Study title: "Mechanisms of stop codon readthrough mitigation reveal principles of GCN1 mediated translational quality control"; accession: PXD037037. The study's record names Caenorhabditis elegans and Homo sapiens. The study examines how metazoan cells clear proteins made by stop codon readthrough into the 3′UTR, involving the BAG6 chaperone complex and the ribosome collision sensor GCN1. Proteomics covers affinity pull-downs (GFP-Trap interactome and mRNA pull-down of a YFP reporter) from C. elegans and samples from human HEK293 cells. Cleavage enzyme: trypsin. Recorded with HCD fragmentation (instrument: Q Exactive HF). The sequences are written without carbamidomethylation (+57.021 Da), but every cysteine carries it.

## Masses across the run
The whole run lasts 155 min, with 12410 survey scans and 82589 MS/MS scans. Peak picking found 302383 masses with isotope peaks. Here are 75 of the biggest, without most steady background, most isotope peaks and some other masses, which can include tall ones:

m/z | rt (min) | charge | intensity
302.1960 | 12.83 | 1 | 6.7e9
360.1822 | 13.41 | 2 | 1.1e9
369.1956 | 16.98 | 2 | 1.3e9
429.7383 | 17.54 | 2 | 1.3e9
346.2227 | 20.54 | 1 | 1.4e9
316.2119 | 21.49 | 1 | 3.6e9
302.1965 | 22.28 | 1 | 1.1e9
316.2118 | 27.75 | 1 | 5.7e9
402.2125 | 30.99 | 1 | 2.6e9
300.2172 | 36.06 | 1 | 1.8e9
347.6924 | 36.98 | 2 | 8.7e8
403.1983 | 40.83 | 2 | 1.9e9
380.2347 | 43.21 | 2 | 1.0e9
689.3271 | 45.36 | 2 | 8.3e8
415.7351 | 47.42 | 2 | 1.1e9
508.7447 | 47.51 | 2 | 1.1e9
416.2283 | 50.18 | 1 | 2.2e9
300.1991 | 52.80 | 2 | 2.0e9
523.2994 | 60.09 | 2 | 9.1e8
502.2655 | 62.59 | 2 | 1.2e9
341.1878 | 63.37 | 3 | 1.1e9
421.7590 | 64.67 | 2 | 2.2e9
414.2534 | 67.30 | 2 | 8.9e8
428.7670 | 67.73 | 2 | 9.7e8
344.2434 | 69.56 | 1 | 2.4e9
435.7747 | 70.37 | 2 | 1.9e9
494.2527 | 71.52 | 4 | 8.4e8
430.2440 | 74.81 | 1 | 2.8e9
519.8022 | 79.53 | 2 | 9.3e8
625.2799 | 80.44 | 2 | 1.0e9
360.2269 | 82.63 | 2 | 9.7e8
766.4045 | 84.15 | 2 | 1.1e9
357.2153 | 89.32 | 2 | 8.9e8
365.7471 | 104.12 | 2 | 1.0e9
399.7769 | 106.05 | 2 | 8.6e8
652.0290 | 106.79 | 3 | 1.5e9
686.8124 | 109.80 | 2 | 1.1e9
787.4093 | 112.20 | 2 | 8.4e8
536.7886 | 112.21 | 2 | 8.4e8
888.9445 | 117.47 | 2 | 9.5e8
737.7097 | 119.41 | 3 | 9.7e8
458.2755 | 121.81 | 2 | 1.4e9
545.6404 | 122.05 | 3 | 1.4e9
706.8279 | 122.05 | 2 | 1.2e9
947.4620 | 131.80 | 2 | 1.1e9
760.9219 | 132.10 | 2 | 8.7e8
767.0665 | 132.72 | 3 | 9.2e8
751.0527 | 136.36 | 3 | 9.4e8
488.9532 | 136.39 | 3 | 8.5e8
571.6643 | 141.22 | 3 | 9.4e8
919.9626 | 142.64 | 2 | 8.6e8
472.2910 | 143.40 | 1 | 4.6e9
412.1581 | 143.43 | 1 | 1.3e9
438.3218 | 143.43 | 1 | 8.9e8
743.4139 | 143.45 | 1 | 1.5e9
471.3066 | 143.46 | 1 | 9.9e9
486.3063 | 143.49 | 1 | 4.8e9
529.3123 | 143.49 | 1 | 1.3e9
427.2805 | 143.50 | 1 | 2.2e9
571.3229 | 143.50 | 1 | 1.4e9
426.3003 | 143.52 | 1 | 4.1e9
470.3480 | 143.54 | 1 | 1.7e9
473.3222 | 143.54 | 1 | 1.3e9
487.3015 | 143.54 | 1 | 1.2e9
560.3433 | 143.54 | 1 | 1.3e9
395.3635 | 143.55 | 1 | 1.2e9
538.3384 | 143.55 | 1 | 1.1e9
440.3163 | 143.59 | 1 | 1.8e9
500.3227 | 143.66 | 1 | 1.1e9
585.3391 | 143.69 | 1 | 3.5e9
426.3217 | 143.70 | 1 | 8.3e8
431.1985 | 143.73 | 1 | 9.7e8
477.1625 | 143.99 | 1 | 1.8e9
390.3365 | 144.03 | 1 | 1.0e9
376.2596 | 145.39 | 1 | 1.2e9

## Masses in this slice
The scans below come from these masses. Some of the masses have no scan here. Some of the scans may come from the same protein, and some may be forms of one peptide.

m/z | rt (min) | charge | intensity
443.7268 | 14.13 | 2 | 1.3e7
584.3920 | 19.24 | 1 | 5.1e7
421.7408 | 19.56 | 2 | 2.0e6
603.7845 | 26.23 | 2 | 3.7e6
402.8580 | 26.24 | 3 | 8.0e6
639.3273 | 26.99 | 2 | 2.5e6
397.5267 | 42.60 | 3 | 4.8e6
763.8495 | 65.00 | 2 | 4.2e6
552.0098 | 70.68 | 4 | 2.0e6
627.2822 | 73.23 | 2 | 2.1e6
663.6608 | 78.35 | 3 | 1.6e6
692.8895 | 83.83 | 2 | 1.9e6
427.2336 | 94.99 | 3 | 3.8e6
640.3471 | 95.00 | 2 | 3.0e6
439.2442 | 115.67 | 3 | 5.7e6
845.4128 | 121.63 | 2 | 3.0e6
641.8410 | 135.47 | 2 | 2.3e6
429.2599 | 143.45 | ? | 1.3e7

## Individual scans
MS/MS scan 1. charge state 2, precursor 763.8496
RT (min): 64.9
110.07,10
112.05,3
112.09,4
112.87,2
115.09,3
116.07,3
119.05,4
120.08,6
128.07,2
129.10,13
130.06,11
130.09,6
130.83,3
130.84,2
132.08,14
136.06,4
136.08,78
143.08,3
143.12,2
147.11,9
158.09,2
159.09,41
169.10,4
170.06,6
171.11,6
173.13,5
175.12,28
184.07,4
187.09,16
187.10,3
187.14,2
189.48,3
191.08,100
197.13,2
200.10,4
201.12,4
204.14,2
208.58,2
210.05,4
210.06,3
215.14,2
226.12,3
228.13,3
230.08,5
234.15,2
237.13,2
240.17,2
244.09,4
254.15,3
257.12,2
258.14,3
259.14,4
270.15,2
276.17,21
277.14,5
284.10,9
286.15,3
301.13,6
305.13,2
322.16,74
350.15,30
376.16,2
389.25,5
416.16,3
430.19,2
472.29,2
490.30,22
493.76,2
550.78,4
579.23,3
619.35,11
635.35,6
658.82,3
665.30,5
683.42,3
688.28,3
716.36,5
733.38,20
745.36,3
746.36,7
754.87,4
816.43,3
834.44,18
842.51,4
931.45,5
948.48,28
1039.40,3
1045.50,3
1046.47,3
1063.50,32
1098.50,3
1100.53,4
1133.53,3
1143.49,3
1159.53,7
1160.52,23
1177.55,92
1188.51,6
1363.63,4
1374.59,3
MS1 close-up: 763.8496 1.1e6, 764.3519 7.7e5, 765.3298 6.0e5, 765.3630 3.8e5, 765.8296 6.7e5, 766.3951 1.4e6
Best candidate: YWNDNTNETITR (99%)
Source protein: RING-type domain-containing protein (C38D9.2, Q9XVC4)
Matched peaks:
175.12,y1
276.17,y2
389.25,y3
490.30,y4
619.35,y5
733.38,y6
834.44,y7
948.48,y8
1063.50,y9
1177.55,y10
1363.63,y11
350.15,b2
579.23,b4
158.09,y1-NH3
259.14,y2-NH3
472.29,y4-H2O
716.36,y6-NH3
816.43,y7-H2O
931.45,y8-NH3
1045.50,y9-H2O
1046.47,y9-NH3
1159.53,y10-H2O
1160.52,y10-NH3
322.16,a2
187.14,int(TI-CO)
197.13,int(TI-H2O)
215.14,int(TI)
230.08,int(ND)
244.09,int(NE)
301.13,int(WN)
416.16,int(WND)
112.09,imm R-NH3
136.08,imm Y
159.09,imm W

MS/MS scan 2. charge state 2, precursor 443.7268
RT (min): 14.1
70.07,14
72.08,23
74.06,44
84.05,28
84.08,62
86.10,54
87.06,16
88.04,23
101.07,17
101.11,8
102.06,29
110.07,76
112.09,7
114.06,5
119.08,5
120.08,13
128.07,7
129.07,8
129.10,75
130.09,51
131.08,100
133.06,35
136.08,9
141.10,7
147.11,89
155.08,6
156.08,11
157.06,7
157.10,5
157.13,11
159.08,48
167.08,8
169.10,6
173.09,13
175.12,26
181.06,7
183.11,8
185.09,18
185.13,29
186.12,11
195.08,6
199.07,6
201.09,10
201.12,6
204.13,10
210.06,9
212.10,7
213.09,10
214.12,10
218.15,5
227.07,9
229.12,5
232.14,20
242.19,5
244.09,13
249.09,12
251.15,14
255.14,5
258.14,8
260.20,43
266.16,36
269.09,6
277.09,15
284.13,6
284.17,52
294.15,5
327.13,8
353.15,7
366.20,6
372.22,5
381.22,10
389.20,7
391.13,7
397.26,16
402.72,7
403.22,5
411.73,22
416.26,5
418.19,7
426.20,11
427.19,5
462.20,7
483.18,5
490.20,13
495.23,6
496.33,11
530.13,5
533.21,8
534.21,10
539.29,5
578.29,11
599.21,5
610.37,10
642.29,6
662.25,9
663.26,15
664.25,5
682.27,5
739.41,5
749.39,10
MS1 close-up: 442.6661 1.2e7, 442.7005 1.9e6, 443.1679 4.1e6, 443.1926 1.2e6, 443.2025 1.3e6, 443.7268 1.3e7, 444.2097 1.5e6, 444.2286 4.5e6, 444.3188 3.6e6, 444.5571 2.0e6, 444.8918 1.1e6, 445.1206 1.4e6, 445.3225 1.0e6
Best candidate: M[Oxidation]ENVIHK (99%)
Source protein: Lipoamide acyltransferase component of branched-chain alpha-keto acid dehydrogenase complex, mitochondrial (dbt-1, Q23571)
Matched peaks:
147.11,y1
284.17,y2
397.26,y3
496.33,y4
610.37,y5
739.41,y6
277.09,b2
391.13,b3
490.20,b4
129.10,y1-H2O
130.09,y1-NH3
266.16,y2-H2O
213.09,b2-CH4SO
327.13,b3-CH4SO
426.20,b4-CH4SO
249.09,a2
462.20,a4
411.73,precursor-CH4SO++
72.08,imm V
84.05,imm E-H2O
84.08,imm K-NH3
86.10,imm L/I
87.06,imm N
101.11,imm K
102.06,imm E
110.07,imm H

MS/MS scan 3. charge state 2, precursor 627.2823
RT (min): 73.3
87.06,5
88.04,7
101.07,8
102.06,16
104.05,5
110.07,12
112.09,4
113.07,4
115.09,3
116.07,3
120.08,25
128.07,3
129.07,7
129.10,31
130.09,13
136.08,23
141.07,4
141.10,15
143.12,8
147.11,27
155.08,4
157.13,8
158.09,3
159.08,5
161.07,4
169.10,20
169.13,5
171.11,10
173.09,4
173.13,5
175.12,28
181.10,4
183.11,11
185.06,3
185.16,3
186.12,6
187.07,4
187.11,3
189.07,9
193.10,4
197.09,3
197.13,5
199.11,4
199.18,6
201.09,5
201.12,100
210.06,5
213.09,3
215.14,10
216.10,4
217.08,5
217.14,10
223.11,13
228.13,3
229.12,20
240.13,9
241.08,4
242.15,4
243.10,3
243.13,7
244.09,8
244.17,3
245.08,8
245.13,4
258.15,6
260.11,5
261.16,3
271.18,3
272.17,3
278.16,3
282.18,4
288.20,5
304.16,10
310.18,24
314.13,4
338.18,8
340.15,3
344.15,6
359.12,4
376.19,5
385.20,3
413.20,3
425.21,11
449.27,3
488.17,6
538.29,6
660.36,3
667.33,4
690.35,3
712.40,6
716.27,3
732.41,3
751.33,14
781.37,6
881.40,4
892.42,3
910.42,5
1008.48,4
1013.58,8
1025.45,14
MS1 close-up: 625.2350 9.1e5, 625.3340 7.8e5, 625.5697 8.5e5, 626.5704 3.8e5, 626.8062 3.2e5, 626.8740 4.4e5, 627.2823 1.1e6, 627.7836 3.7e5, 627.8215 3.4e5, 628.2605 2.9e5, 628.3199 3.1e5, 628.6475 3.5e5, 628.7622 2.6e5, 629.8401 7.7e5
Best candidate: DLDENELDYK (99%)
Source protein: Sensitive to high expression protein 9, mitochondrial (C01H6.8, A5JYT3)
Matched peaks:
147.11,y1
310.18,y2
425.21,y3
538.29,y4
667.33,y5
781.37,y6
910.42,y7
1025.45,y8
229.12,b2
344.15,b3
716.27,b6
129.10,y1-H2O
130.09,y1-NH3
88.04,a1
201.12,a2
359.12,int(DEN)
488.17,int(DENE)
87.06,imm N
102.06,imm E
136.08,imm Y

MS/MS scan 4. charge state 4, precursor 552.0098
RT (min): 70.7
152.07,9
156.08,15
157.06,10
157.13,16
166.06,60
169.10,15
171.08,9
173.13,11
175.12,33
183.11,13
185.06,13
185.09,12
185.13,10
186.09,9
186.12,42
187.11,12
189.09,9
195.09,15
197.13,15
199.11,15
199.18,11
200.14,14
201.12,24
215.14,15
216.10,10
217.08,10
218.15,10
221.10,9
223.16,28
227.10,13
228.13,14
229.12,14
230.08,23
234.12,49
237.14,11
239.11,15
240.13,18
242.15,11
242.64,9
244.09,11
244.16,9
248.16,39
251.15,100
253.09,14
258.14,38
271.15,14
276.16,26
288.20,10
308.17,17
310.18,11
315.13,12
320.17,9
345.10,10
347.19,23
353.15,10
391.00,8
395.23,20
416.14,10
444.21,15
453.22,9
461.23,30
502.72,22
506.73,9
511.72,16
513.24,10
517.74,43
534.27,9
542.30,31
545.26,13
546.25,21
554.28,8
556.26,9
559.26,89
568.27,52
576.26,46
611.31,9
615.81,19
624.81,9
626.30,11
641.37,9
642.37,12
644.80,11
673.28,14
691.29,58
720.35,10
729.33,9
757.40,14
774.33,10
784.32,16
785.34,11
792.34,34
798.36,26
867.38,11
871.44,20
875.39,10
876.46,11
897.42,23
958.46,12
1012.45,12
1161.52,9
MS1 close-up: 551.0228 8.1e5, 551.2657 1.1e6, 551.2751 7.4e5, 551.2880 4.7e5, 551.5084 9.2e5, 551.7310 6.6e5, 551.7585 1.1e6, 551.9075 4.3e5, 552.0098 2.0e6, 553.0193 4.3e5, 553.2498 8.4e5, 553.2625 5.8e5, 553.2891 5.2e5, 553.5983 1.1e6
Best candidate: not identified

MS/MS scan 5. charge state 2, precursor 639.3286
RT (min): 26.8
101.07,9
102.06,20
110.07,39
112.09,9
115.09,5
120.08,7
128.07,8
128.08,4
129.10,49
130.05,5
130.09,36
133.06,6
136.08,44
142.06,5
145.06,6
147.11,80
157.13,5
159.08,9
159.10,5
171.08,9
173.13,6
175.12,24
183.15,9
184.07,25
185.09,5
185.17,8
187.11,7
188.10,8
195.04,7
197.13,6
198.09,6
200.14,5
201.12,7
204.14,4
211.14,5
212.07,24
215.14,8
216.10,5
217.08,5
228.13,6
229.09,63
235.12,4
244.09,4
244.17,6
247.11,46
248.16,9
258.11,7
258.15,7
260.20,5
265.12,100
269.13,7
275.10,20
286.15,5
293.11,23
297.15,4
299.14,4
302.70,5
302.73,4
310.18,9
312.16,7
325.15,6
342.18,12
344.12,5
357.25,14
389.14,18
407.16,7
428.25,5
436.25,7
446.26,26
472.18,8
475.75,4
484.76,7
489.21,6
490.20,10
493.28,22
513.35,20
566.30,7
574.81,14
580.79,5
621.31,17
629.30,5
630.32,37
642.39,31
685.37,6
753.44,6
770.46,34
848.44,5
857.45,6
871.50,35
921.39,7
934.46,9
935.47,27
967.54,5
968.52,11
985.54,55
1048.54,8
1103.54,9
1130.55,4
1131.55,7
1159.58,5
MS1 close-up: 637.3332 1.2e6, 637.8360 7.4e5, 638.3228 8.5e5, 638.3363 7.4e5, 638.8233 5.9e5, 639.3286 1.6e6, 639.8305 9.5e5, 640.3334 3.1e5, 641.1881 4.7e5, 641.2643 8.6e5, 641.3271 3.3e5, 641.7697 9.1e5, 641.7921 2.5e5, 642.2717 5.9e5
Best candidate: EYNTQERPIK (99%)
Source protein: RING-type domain-containing protein (C38D9.2, Q9XVC4)
Matched peaks:
147.11,y1
260.20,y2
357.25,y3
513.35,y4
642.39,y5
770.46,y6
871.50,y7
436.25,y7++
985.54,y8
493.28,y8++
574.81,y9++
293.11,b2
407.16,b3
1131.55,b9
129.10,y1-H2O
130.09,y1-NH3
753.44,y6-NH3
967.54,y8-H2O
968.52,y8-NH3
484.76,y8-NH3++
566.30,y9-NH3++
275.10,b2-H2O
389.14,b3-H2O
490.20,b4-H2O
102.06,a1
265.12,a2
630.32,precursor-H2O++
183.15,int(PI-CO)
188.10,int(NT-CO)
198.09,int(NT-H2O)
211.14,int(PI)
216.10,int(NT)
258.11,int(QE)
286.15,int(ER)
101.07,imm Q
112.09,imm R-NH3
136.08,imm Y

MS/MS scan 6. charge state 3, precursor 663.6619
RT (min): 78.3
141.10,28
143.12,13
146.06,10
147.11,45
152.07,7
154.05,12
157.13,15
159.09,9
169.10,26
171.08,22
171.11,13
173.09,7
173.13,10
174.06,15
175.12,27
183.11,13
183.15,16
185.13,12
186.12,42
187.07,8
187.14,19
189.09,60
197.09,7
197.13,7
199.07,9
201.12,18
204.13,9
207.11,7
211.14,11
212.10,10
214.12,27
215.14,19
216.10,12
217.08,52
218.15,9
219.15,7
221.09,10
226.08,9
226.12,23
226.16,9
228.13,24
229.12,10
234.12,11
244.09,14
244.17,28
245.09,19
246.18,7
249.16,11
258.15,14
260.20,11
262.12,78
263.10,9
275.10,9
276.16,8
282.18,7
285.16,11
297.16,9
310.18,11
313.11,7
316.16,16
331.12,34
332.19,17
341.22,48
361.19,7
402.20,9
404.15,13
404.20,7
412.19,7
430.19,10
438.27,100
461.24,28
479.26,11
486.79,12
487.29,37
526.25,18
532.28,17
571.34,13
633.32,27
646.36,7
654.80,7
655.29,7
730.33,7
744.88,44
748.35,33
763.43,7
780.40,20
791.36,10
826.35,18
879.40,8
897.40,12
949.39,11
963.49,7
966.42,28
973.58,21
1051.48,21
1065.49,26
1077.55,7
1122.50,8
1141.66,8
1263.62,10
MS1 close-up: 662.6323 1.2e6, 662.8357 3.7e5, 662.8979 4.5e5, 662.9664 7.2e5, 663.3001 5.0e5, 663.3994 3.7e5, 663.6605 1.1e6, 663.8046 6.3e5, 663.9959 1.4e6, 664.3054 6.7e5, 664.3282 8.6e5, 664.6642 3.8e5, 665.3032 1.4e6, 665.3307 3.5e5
Best candidate: SENVAPQWNHYPQPPPK (99%)
Source protein: RING-type domain-containing protein (C38D9.2, Q9XVC4)
Matched peaks:
147.11,y1
244.17,y2
341.22,y3
171.11,y3++
438.27,y4
332.19,y6++
963.49,y8
1077.55,y9
1263.62,y10
744.88,y12++
780.40,y13++
217.08,b2
331.12,b3
430.19,b4
226.16,y2-H2O
646.36,y6-NH3
199.07,b2-H2O
313.11,b3-H2O
412.19,b4-H2O
654.80,b11-H2O++
655.29,b11-NH3++
189.09,a2
402.20,a4
285.16,int(NVA)
297.16,int(APQ)
159.09,imm W

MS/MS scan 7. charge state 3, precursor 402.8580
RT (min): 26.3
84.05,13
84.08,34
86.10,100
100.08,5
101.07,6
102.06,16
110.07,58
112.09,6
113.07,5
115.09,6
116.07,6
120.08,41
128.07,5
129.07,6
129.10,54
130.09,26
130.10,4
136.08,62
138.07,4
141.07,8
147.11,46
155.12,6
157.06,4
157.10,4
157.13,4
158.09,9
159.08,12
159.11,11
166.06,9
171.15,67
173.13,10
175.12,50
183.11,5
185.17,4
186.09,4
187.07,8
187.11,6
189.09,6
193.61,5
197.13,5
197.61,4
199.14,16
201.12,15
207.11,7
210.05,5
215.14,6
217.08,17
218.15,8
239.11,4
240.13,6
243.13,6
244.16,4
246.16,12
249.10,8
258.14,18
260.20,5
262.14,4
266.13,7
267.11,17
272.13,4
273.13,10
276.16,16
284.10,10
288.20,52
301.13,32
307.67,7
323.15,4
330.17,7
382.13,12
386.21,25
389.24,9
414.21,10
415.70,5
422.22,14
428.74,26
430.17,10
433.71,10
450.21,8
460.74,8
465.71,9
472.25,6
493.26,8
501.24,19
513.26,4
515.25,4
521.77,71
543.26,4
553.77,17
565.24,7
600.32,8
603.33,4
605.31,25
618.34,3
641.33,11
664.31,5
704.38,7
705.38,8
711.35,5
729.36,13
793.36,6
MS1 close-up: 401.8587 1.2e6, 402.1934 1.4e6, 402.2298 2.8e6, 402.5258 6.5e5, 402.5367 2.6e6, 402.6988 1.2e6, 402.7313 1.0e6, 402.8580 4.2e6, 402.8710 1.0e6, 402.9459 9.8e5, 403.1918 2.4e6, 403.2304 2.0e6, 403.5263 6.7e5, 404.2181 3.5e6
Best candidate: LYHEVDGM[Oxidation]AR (99%)
Source protein: Lipoamide acyltransferase component of branched-chain alpha-keto acid dehydrogenase complex, mitochondrial (dbt-1, Q23571)
Matched peaks:
175.12,y1
246.16,y2
450.21,y4
565.24,y5
664.31,y6
793.36,y7
465.71,y8++
414.21,b3
543.26,b4
272.13,b4++
158.09,y1-NH3
501.24,y5-CH4SO
600.32,y6-CH4SO
729.36,y7-CH4SO
433.71,y8-CH4SO++
386.21,a3
430.17,int(YHE)
84.05,imm E-H2O
86.10,imm L/I
102.06,imm E
110.07,imm H
112.09,imm R-NH3
136.08,imm Y

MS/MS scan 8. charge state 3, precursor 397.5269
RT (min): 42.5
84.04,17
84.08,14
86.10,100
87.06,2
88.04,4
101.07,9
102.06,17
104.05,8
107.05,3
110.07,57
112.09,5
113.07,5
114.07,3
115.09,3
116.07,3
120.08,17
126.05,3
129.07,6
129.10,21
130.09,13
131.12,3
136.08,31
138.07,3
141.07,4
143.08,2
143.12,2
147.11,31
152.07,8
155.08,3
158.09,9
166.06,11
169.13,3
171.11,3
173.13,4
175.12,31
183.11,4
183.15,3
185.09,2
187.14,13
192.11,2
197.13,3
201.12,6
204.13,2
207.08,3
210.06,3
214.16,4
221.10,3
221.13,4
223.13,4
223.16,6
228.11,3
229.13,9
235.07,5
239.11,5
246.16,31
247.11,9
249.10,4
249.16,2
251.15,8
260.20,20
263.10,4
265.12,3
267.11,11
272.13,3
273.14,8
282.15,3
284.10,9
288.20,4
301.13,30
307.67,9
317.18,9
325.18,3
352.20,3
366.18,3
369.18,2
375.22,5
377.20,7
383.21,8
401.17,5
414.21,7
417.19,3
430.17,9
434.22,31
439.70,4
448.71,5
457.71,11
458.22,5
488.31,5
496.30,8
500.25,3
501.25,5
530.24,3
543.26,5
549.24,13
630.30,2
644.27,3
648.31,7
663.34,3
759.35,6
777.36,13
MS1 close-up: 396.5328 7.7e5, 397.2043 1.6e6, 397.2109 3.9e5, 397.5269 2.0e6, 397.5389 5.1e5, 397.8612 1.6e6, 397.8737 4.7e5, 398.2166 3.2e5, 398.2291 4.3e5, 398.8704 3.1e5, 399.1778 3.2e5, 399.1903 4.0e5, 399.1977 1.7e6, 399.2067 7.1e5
Compared with scan 7, this peptide measures about 15.99 Da lighter. The peaks in common include scan 7's b3, b4, b4++, y1 and y2. Shifted by that mass, divided by the ion's charge: scan 7's y4 to 434.22, y5 to 549.24, y6 to 648.31, y7 to 777.36, y8++ to 457.71.
Best candidate: LYHEVDGMAR (99%)
Source protein: Lipoamide acyltransferase component of branched-chain alpha-keto acid dehydrogenase complex, mitochondrial (dbt-1, Q23571)
Matched peaks:
175.12,y1
246.16,y2
377.20,y3
434.22,y4
549.24,y5
648.31,y6
777.36,y7
457.71,y8++
414.21,b3
543.26,b4
272.13,b4++
158.09,y1-NH3
229.13,y2-NH3
417.19,y4-NH3
630.30,y6-H2O
759.35,y7-H2O
448.71,y8-H2O++
530.24,y9-H2O++
249.16,a2
239.11,int(HE-CO)
249.10,int(HE-H2O)
267.11,int(HE)
273.14,int(YH-CO)
301.13,int(YH)
430.17,int(YHE)
84.04,imm E-H2O
86.10,imm L/I
88.04,imm D
102.06,imm E
104.05,imm M
110.07,imm H
112.09,imm R-NH3
136.08,imm Y

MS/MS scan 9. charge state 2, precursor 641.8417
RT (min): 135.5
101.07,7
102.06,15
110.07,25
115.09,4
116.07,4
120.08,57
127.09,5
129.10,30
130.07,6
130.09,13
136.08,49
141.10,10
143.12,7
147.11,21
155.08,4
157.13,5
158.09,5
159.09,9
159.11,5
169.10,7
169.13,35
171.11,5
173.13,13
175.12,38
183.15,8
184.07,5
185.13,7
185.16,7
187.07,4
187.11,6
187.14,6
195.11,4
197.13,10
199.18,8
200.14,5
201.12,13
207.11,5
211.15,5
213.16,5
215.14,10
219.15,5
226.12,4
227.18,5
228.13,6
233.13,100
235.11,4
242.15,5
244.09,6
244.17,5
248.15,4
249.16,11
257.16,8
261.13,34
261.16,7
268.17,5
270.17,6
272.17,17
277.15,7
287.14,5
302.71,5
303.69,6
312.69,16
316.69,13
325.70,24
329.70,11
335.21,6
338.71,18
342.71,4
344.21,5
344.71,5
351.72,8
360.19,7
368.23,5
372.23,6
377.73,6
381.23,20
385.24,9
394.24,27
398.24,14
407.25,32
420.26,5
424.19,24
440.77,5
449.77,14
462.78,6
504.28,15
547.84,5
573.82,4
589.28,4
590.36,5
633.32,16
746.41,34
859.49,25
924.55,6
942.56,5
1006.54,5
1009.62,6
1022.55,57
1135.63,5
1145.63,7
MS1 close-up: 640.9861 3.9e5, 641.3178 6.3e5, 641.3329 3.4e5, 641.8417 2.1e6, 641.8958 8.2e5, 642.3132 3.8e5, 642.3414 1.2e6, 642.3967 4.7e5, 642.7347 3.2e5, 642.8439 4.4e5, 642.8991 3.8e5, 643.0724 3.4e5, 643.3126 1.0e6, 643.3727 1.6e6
Best candidate: M[Oxidation]IYILESLER (99%)
Source protein: RING-type domain-containing protein (C38D9.2, Q9XVC4)
Matched peaks:
175.12,y1
504.28,y4
633.32,y5
746.41,y6
859.49,y7
1022.55,y8
1135.63,y9
261.13,b2
424.19,b3
158.09,y1-NH3
287.14,y2-NH3
197.13,b2-CH4SO
360.19,b3-CH4SO
233.13,a2
102.06,imm E
136.08,imm Y

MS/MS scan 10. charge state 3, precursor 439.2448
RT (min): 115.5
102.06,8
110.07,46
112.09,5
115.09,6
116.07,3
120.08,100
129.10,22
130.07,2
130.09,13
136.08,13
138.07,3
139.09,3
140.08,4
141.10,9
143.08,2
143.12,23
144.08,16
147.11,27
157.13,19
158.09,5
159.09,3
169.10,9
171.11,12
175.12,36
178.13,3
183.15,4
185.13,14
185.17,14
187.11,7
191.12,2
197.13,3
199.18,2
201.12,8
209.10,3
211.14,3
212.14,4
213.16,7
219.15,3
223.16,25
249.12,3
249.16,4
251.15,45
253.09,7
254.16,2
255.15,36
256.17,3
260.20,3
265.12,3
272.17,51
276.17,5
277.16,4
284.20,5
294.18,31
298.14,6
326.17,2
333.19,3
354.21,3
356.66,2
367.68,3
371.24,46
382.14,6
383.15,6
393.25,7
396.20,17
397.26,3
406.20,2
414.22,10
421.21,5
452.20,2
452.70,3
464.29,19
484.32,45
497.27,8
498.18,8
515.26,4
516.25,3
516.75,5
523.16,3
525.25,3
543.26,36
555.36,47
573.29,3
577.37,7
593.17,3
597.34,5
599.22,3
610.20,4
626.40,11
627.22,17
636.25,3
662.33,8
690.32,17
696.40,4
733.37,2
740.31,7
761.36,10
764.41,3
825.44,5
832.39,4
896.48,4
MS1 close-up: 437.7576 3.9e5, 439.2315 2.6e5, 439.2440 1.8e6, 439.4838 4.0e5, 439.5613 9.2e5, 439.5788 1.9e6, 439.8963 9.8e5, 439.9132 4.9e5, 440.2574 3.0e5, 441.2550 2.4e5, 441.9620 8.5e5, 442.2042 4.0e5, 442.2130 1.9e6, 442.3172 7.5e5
Best candidate: HLYEFAAIVPR (99%)
Source protein: RING-type domain-containing protein (C38D9.2, Q9XVC4)
Matched peaks:
175.12,y1
272.17,y2
371.24,y3
484.32,y4
555.36,y5
626.40,y6
251.15,b2
414.22,b3
543.26,b4
690.32,b5
761.36,b6
832.39,b7
158.09,y1-NH3
254.16,y2-H2O
255.15,y2-NH3
354.21,y3-NH3
396.20,b3-H2O
525.25,b4-H2O
223.16,a2
515.26,a4
662.33,a5
733.37,a6
115.09,int(AA-CO)
143.08,int(AA)
157.13,int(AI-CO)
185.13,int(AI)
185.17,int(IV-CO)
197.13,int(VP)
213.16,int(IV)
249.16,int(LY-CO)
277.16,int(LY)
284.20,int(AIV)
406.20,int(LYE)
102.06,imm E
110.07,imm H
112.09,imm R-NH3
120.08,imm F
136.08,imm Y

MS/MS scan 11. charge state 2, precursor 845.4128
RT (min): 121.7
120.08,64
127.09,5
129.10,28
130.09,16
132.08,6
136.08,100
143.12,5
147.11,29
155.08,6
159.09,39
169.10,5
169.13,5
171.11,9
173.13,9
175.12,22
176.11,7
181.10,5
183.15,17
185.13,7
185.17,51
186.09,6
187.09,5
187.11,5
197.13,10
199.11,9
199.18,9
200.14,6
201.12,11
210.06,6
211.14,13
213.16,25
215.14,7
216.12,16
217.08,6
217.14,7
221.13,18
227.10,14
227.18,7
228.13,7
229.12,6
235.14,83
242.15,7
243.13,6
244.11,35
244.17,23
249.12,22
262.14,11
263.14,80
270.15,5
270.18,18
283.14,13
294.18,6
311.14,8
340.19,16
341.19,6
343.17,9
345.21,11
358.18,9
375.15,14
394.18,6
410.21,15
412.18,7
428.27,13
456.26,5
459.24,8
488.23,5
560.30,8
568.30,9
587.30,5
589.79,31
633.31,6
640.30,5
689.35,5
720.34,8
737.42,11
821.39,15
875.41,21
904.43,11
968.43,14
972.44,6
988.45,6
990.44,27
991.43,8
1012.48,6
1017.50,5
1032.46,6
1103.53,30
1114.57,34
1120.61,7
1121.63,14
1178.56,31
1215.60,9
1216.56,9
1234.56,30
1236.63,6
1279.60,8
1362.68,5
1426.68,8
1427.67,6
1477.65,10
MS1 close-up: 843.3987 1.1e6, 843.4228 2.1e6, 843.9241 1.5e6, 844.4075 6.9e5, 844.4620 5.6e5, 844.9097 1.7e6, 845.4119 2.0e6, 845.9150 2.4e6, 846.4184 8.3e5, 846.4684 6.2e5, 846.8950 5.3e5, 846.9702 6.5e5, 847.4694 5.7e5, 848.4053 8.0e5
Best candidate: LVGWMLDGEETNTPK (99%)
Source protein: NADAR domain-containing protein (sna-3, Q9GYR5)
Matched peaks:
147.11,y1
244.17,y2
345.21,y3
560.30,y5
689.35,y6
875.41,y8
990.44,y9
1103.53,y10
1234.56,y11
1477.65,y13
213.16,b2
270.18,b3
456.26,b4
587.30,b5
129.10,y1-H2O
130.09,y1-NH3
1216.56,y11-H2O
185.17,a2
428.27,a4
343.17,int(VGW)
375.15,int(GWM)
488.23,int(GWML)
159.09,imm W

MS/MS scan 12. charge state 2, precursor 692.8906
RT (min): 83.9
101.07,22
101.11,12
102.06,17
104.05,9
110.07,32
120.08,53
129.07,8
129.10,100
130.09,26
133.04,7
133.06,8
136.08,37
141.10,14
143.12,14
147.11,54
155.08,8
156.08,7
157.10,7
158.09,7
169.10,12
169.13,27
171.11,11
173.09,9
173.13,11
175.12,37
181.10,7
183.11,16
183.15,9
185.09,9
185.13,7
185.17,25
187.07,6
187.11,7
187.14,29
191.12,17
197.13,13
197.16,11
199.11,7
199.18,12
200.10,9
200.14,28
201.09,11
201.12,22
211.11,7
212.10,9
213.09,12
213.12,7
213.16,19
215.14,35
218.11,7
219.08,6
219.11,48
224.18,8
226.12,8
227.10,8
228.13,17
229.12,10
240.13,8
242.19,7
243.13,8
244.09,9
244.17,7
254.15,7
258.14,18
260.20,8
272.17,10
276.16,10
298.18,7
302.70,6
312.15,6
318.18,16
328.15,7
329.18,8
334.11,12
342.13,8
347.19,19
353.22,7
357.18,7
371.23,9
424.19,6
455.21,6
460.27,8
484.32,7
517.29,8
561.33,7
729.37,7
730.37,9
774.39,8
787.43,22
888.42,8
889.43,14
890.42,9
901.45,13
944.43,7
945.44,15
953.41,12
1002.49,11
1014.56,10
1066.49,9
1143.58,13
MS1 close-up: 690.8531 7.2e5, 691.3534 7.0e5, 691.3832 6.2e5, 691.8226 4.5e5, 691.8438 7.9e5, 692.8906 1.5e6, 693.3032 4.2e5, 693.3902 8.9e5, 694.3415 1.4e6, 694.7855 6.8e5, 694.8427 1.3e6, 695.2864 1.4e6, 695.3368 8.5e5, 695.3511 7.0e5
Best candidate: KLEINPETIAEK (99%)
Source protein: NADAR domain-containing protein (sna-3, Q9GYR5)
Matched peaks:
147.11,y1
276.16,y2
347.19,y3
460.27,y4
561.33,y5
787.43,y7
901.45,y8
1014.56,y9
1143.58,y10
242.19,b2
371.23,b3
484.32,b4
129.10,y1-H2O
130.09,y1-NH3
258.14,y2-H2O
329.18,y3-H2O
224.18,b2-H2O
353.22,b3-H2O
101.11,a1
102.06,imm E

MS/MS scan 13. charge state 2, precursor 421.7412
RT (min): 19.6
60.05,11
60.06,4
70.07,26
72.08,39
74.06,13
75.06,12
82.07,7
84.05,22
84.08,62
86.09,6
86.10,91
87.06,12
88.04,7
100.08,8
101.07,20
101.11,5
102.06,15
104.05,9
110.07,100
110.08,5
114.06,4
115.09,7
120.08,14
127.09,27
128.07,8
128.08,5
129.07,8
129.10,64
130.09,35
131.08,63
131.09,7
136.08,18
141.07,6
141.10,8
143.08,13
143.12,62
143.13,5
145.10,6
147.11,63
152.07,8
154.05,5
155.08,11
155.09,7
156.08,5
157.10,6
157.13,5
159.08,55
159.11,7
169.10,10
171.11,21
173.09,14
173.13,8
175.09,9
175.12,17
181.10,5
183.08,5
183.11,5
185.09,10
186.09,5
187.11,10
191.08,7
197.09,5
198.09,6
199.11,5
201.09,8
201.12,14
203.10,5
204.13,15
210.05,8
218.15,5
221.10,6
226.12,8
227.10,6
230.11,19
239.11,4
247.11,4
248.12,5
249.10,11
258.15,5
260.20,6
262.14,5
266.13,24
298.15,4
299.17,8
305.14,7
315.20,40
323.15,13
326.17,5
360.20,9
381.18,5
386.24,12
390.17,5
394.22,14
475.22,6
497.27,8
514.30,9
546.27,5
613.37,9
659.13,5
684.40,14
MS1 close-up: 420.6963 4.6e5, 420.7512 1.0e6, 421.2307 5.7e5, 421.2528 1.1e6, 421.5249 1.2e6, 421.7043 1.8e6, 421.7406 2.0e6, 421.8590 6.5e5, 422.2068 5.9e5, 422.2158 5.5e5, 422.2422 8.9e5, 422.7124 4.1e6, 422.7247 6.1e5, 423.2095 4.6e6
Best candidate: SAAVQAPAK (99%)
Source protein: Histone H1.3 (hil-3, Q19743)
Matched peaks:
147.11,y1
218.15,y2
315.20,y3
386.24,y4
514.30,y5
613.37,y6
684.40,y7
159.08,b2
230.11,b3
129.10,y1-H2O
130.09,y1-NH3
201.12,y2-NH3
497.27,y5-NH3
141.07,b2-H2O
60.05,a1
131.08,a2
299.17,int(AVQ)
70.07,imm P
72.08,imm V
84.05,imm Q-NH3
84.08,imm K-NH3
101.07,imm Q
101.11,imm K
131.09,y1-NH3 isotope

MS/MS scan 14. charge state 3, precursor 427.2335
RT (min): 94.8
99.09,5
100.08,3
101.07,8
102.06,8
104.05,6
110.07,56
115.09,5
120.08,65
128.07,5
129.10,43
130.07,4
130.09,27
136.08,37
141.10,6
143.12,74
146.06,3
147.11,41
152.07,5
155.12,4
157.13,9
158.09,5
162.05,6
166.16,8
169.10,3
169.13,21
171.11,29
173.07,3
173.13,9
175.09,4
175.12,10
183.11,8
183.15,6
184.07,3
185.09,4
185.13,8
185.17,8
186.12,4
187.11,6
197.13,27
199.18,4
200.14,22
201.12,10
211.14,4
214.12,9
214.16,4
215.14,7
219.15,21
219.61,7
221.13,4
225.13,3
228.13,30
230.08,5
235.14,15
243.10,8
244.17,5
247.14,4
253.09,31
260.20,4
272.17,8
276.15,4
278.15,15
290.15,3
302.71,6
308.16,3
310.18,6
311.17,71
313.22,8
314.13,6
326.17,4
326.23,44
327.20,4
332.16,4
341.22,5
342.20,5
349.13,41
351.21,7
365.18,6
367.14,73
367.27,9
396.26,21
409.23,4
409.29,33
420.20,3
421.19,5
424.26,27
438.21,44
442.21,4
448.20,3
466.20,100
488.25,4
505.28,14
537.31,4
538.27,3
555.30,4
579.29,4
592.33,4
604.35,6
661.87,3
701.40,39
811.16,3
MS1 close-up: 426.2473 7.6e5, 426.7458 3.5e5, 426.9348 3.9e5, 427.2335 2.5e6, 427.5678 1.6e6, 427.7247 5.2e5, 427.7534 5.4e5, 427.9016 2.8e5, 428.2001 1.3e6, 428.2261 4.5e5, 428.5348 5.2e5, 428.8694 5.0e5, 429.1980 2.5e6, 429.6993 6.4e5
Best candidate: HDNVIPVNIMK (99%)
Source protein: Lipoamide acyltransferase component of branched-chain alpha-keto acid dehydrogenase complex, mitochondrial (dbt-1, Q23571)
Matched peaks:
147.11,y1
278.15,y2
505.28,y4
604.35,y5
701.40,y6
351.21,y6++
253.09,b2
367.14,b3
184.07,b3++
466.20,b4
579.29,b5
129.10,y1-H2O
130.09,y1-NH3
488.25,y4-NH3
349.13,b3-H2O
448.20,b4-H2O
438.21,a4
311.17,int(PVN)
327.20,int(NVI)
424.26,int(NVIP)
555.30,int(PVNIM)
104.05,imm M
110.07,imm H

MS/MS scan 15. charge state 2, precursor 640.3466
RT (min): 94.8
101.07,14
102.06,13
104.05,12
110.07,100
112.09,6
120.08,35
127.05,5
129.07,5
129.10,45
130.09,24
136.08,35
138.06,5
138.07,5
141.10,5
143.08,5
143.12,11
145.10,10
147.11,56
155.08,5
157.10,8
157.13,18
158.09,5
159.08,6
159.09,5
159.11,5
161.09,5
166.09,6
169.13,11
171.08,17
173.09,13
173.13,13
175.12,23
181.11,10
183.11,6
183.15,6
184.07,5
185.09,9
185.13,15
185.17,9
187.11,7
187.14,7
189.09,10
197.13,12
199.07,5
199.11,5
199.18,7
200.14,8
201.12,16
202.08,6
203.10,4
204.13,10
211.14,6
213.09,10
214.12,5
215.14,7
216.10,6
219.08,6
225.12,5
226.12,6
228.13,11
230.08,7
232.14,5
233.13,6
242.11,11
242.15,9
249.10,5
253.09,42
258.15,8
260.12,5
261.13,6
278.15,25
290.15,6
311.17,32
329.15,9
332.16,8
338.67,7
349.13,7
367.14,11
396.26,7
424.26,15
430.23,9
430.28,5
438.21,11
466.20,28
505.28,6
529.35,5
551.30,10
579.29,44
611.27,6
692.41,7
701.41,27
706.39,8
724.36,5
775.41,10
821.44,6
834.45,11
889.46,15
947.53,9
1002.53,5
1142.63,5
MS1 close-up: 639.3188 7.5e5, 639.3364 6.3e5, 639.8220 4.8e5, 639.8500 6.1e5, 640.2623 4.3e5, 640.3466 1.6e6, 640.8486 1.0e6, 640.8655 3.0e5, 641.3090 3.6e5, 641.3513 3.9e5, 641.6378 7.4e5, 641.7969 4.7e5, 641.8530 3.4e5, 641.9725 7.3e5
Same neutral mass as scan 14, in a different charge state and at about the same time. Recurring here: that scan's b2, b3, b4, b5, y1, y2, y4 and y6.
Best candidate: HDNVIPVNIMK (99%)
Source protein: Lipoamide acyltransferase component of branched-chain alpha-keto acid dehydrogenase complex, mitochondrial (dbt-1, Q23571)
Matched peaks:
147.11,y1
278.15,y2
505.28,y4
701.41,y6
1142.63,y10
253.09,b2
367.14,b3
466.20,b4
579.29,b5
290.15,b5++
338.67,b6++
775.41,b7
889.46,b8
1002.53,b9
129.10,y1-H2O
130.09,y1-NH3
261.13,y2-NH3
349.13,b3-H2O
438.21,a4
551.30,a5
311.17,int(PVN)
329.15,int(DNV)
424.26,int(NVIP)
104.05,imm M
110.07,imm H

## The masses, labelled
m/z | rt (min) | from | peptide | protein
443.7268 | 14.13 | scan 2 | M[Oxidation]ENVIHK | dbt-1
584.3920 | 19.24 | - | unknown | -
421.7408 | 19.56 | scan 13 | SAAVQAPAK | hil-3
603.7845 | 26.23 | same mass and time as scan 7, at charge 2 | LYHEVDGM[Oxidation]AR | dbt-1
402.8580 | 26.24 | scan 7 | LYHEVDGM[Oxidation]AR | dbt-1
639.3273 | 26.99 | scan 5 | EYNTQERPIK | C38D9.2
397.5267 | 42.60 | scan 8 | LYHEVDGMAR | dbt-1
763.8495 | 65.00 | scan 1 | YWNDNTNETITR | C38D9.2
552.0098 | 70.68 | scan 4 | unknown | -
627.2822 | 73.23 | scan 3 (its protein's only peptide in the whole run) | DLDENELDYK | C01H6.8 (rests on one peptide)
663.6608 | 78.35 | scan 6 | SENVAPQWNHYPQPPPK | C38D9.2
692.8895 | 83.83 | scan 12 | KLEINPETIAEK | sna-3
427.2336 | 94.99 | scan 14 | HDNVIPVNIMK | dbt-1
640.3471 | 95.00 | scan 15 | HDNVIPVNIMK | dbt-1
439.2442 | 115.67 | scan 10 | HLYEFAAIVPR | C38D9.2
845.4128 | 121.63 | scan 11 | LVGWMLDGEETNTPK | sna-3
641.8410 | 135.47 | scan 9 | M[Oxidation]IYILESLER | C38D9.2
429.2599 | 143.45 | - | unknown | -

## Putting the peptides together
- Scans 1, 5, 6, 9 and 10: 5 peptides of RING-type domain-containing protein (C38D9.2, Q9XVC4). These scans cover residues 219-228, 302-324, 348-364 and 472-481 of its 493 residues.
- Scans 2, 7, 8, 14 and 15: 3 peptides of Lipoamide acyltransferase component of branched-chain alpha-keto acid dehydrogenase complex, mitochondrial (dbt-1, Q23571). These scans cover residues 87-96, 299-305 and 401-411 of its 448 residues.
- Scans 11 and 12: 2 peptides of NADAR domain-containing protein (sna-3, Q9GYR5). These scans cover residues 291-302 and 369-383 of its 937 residues.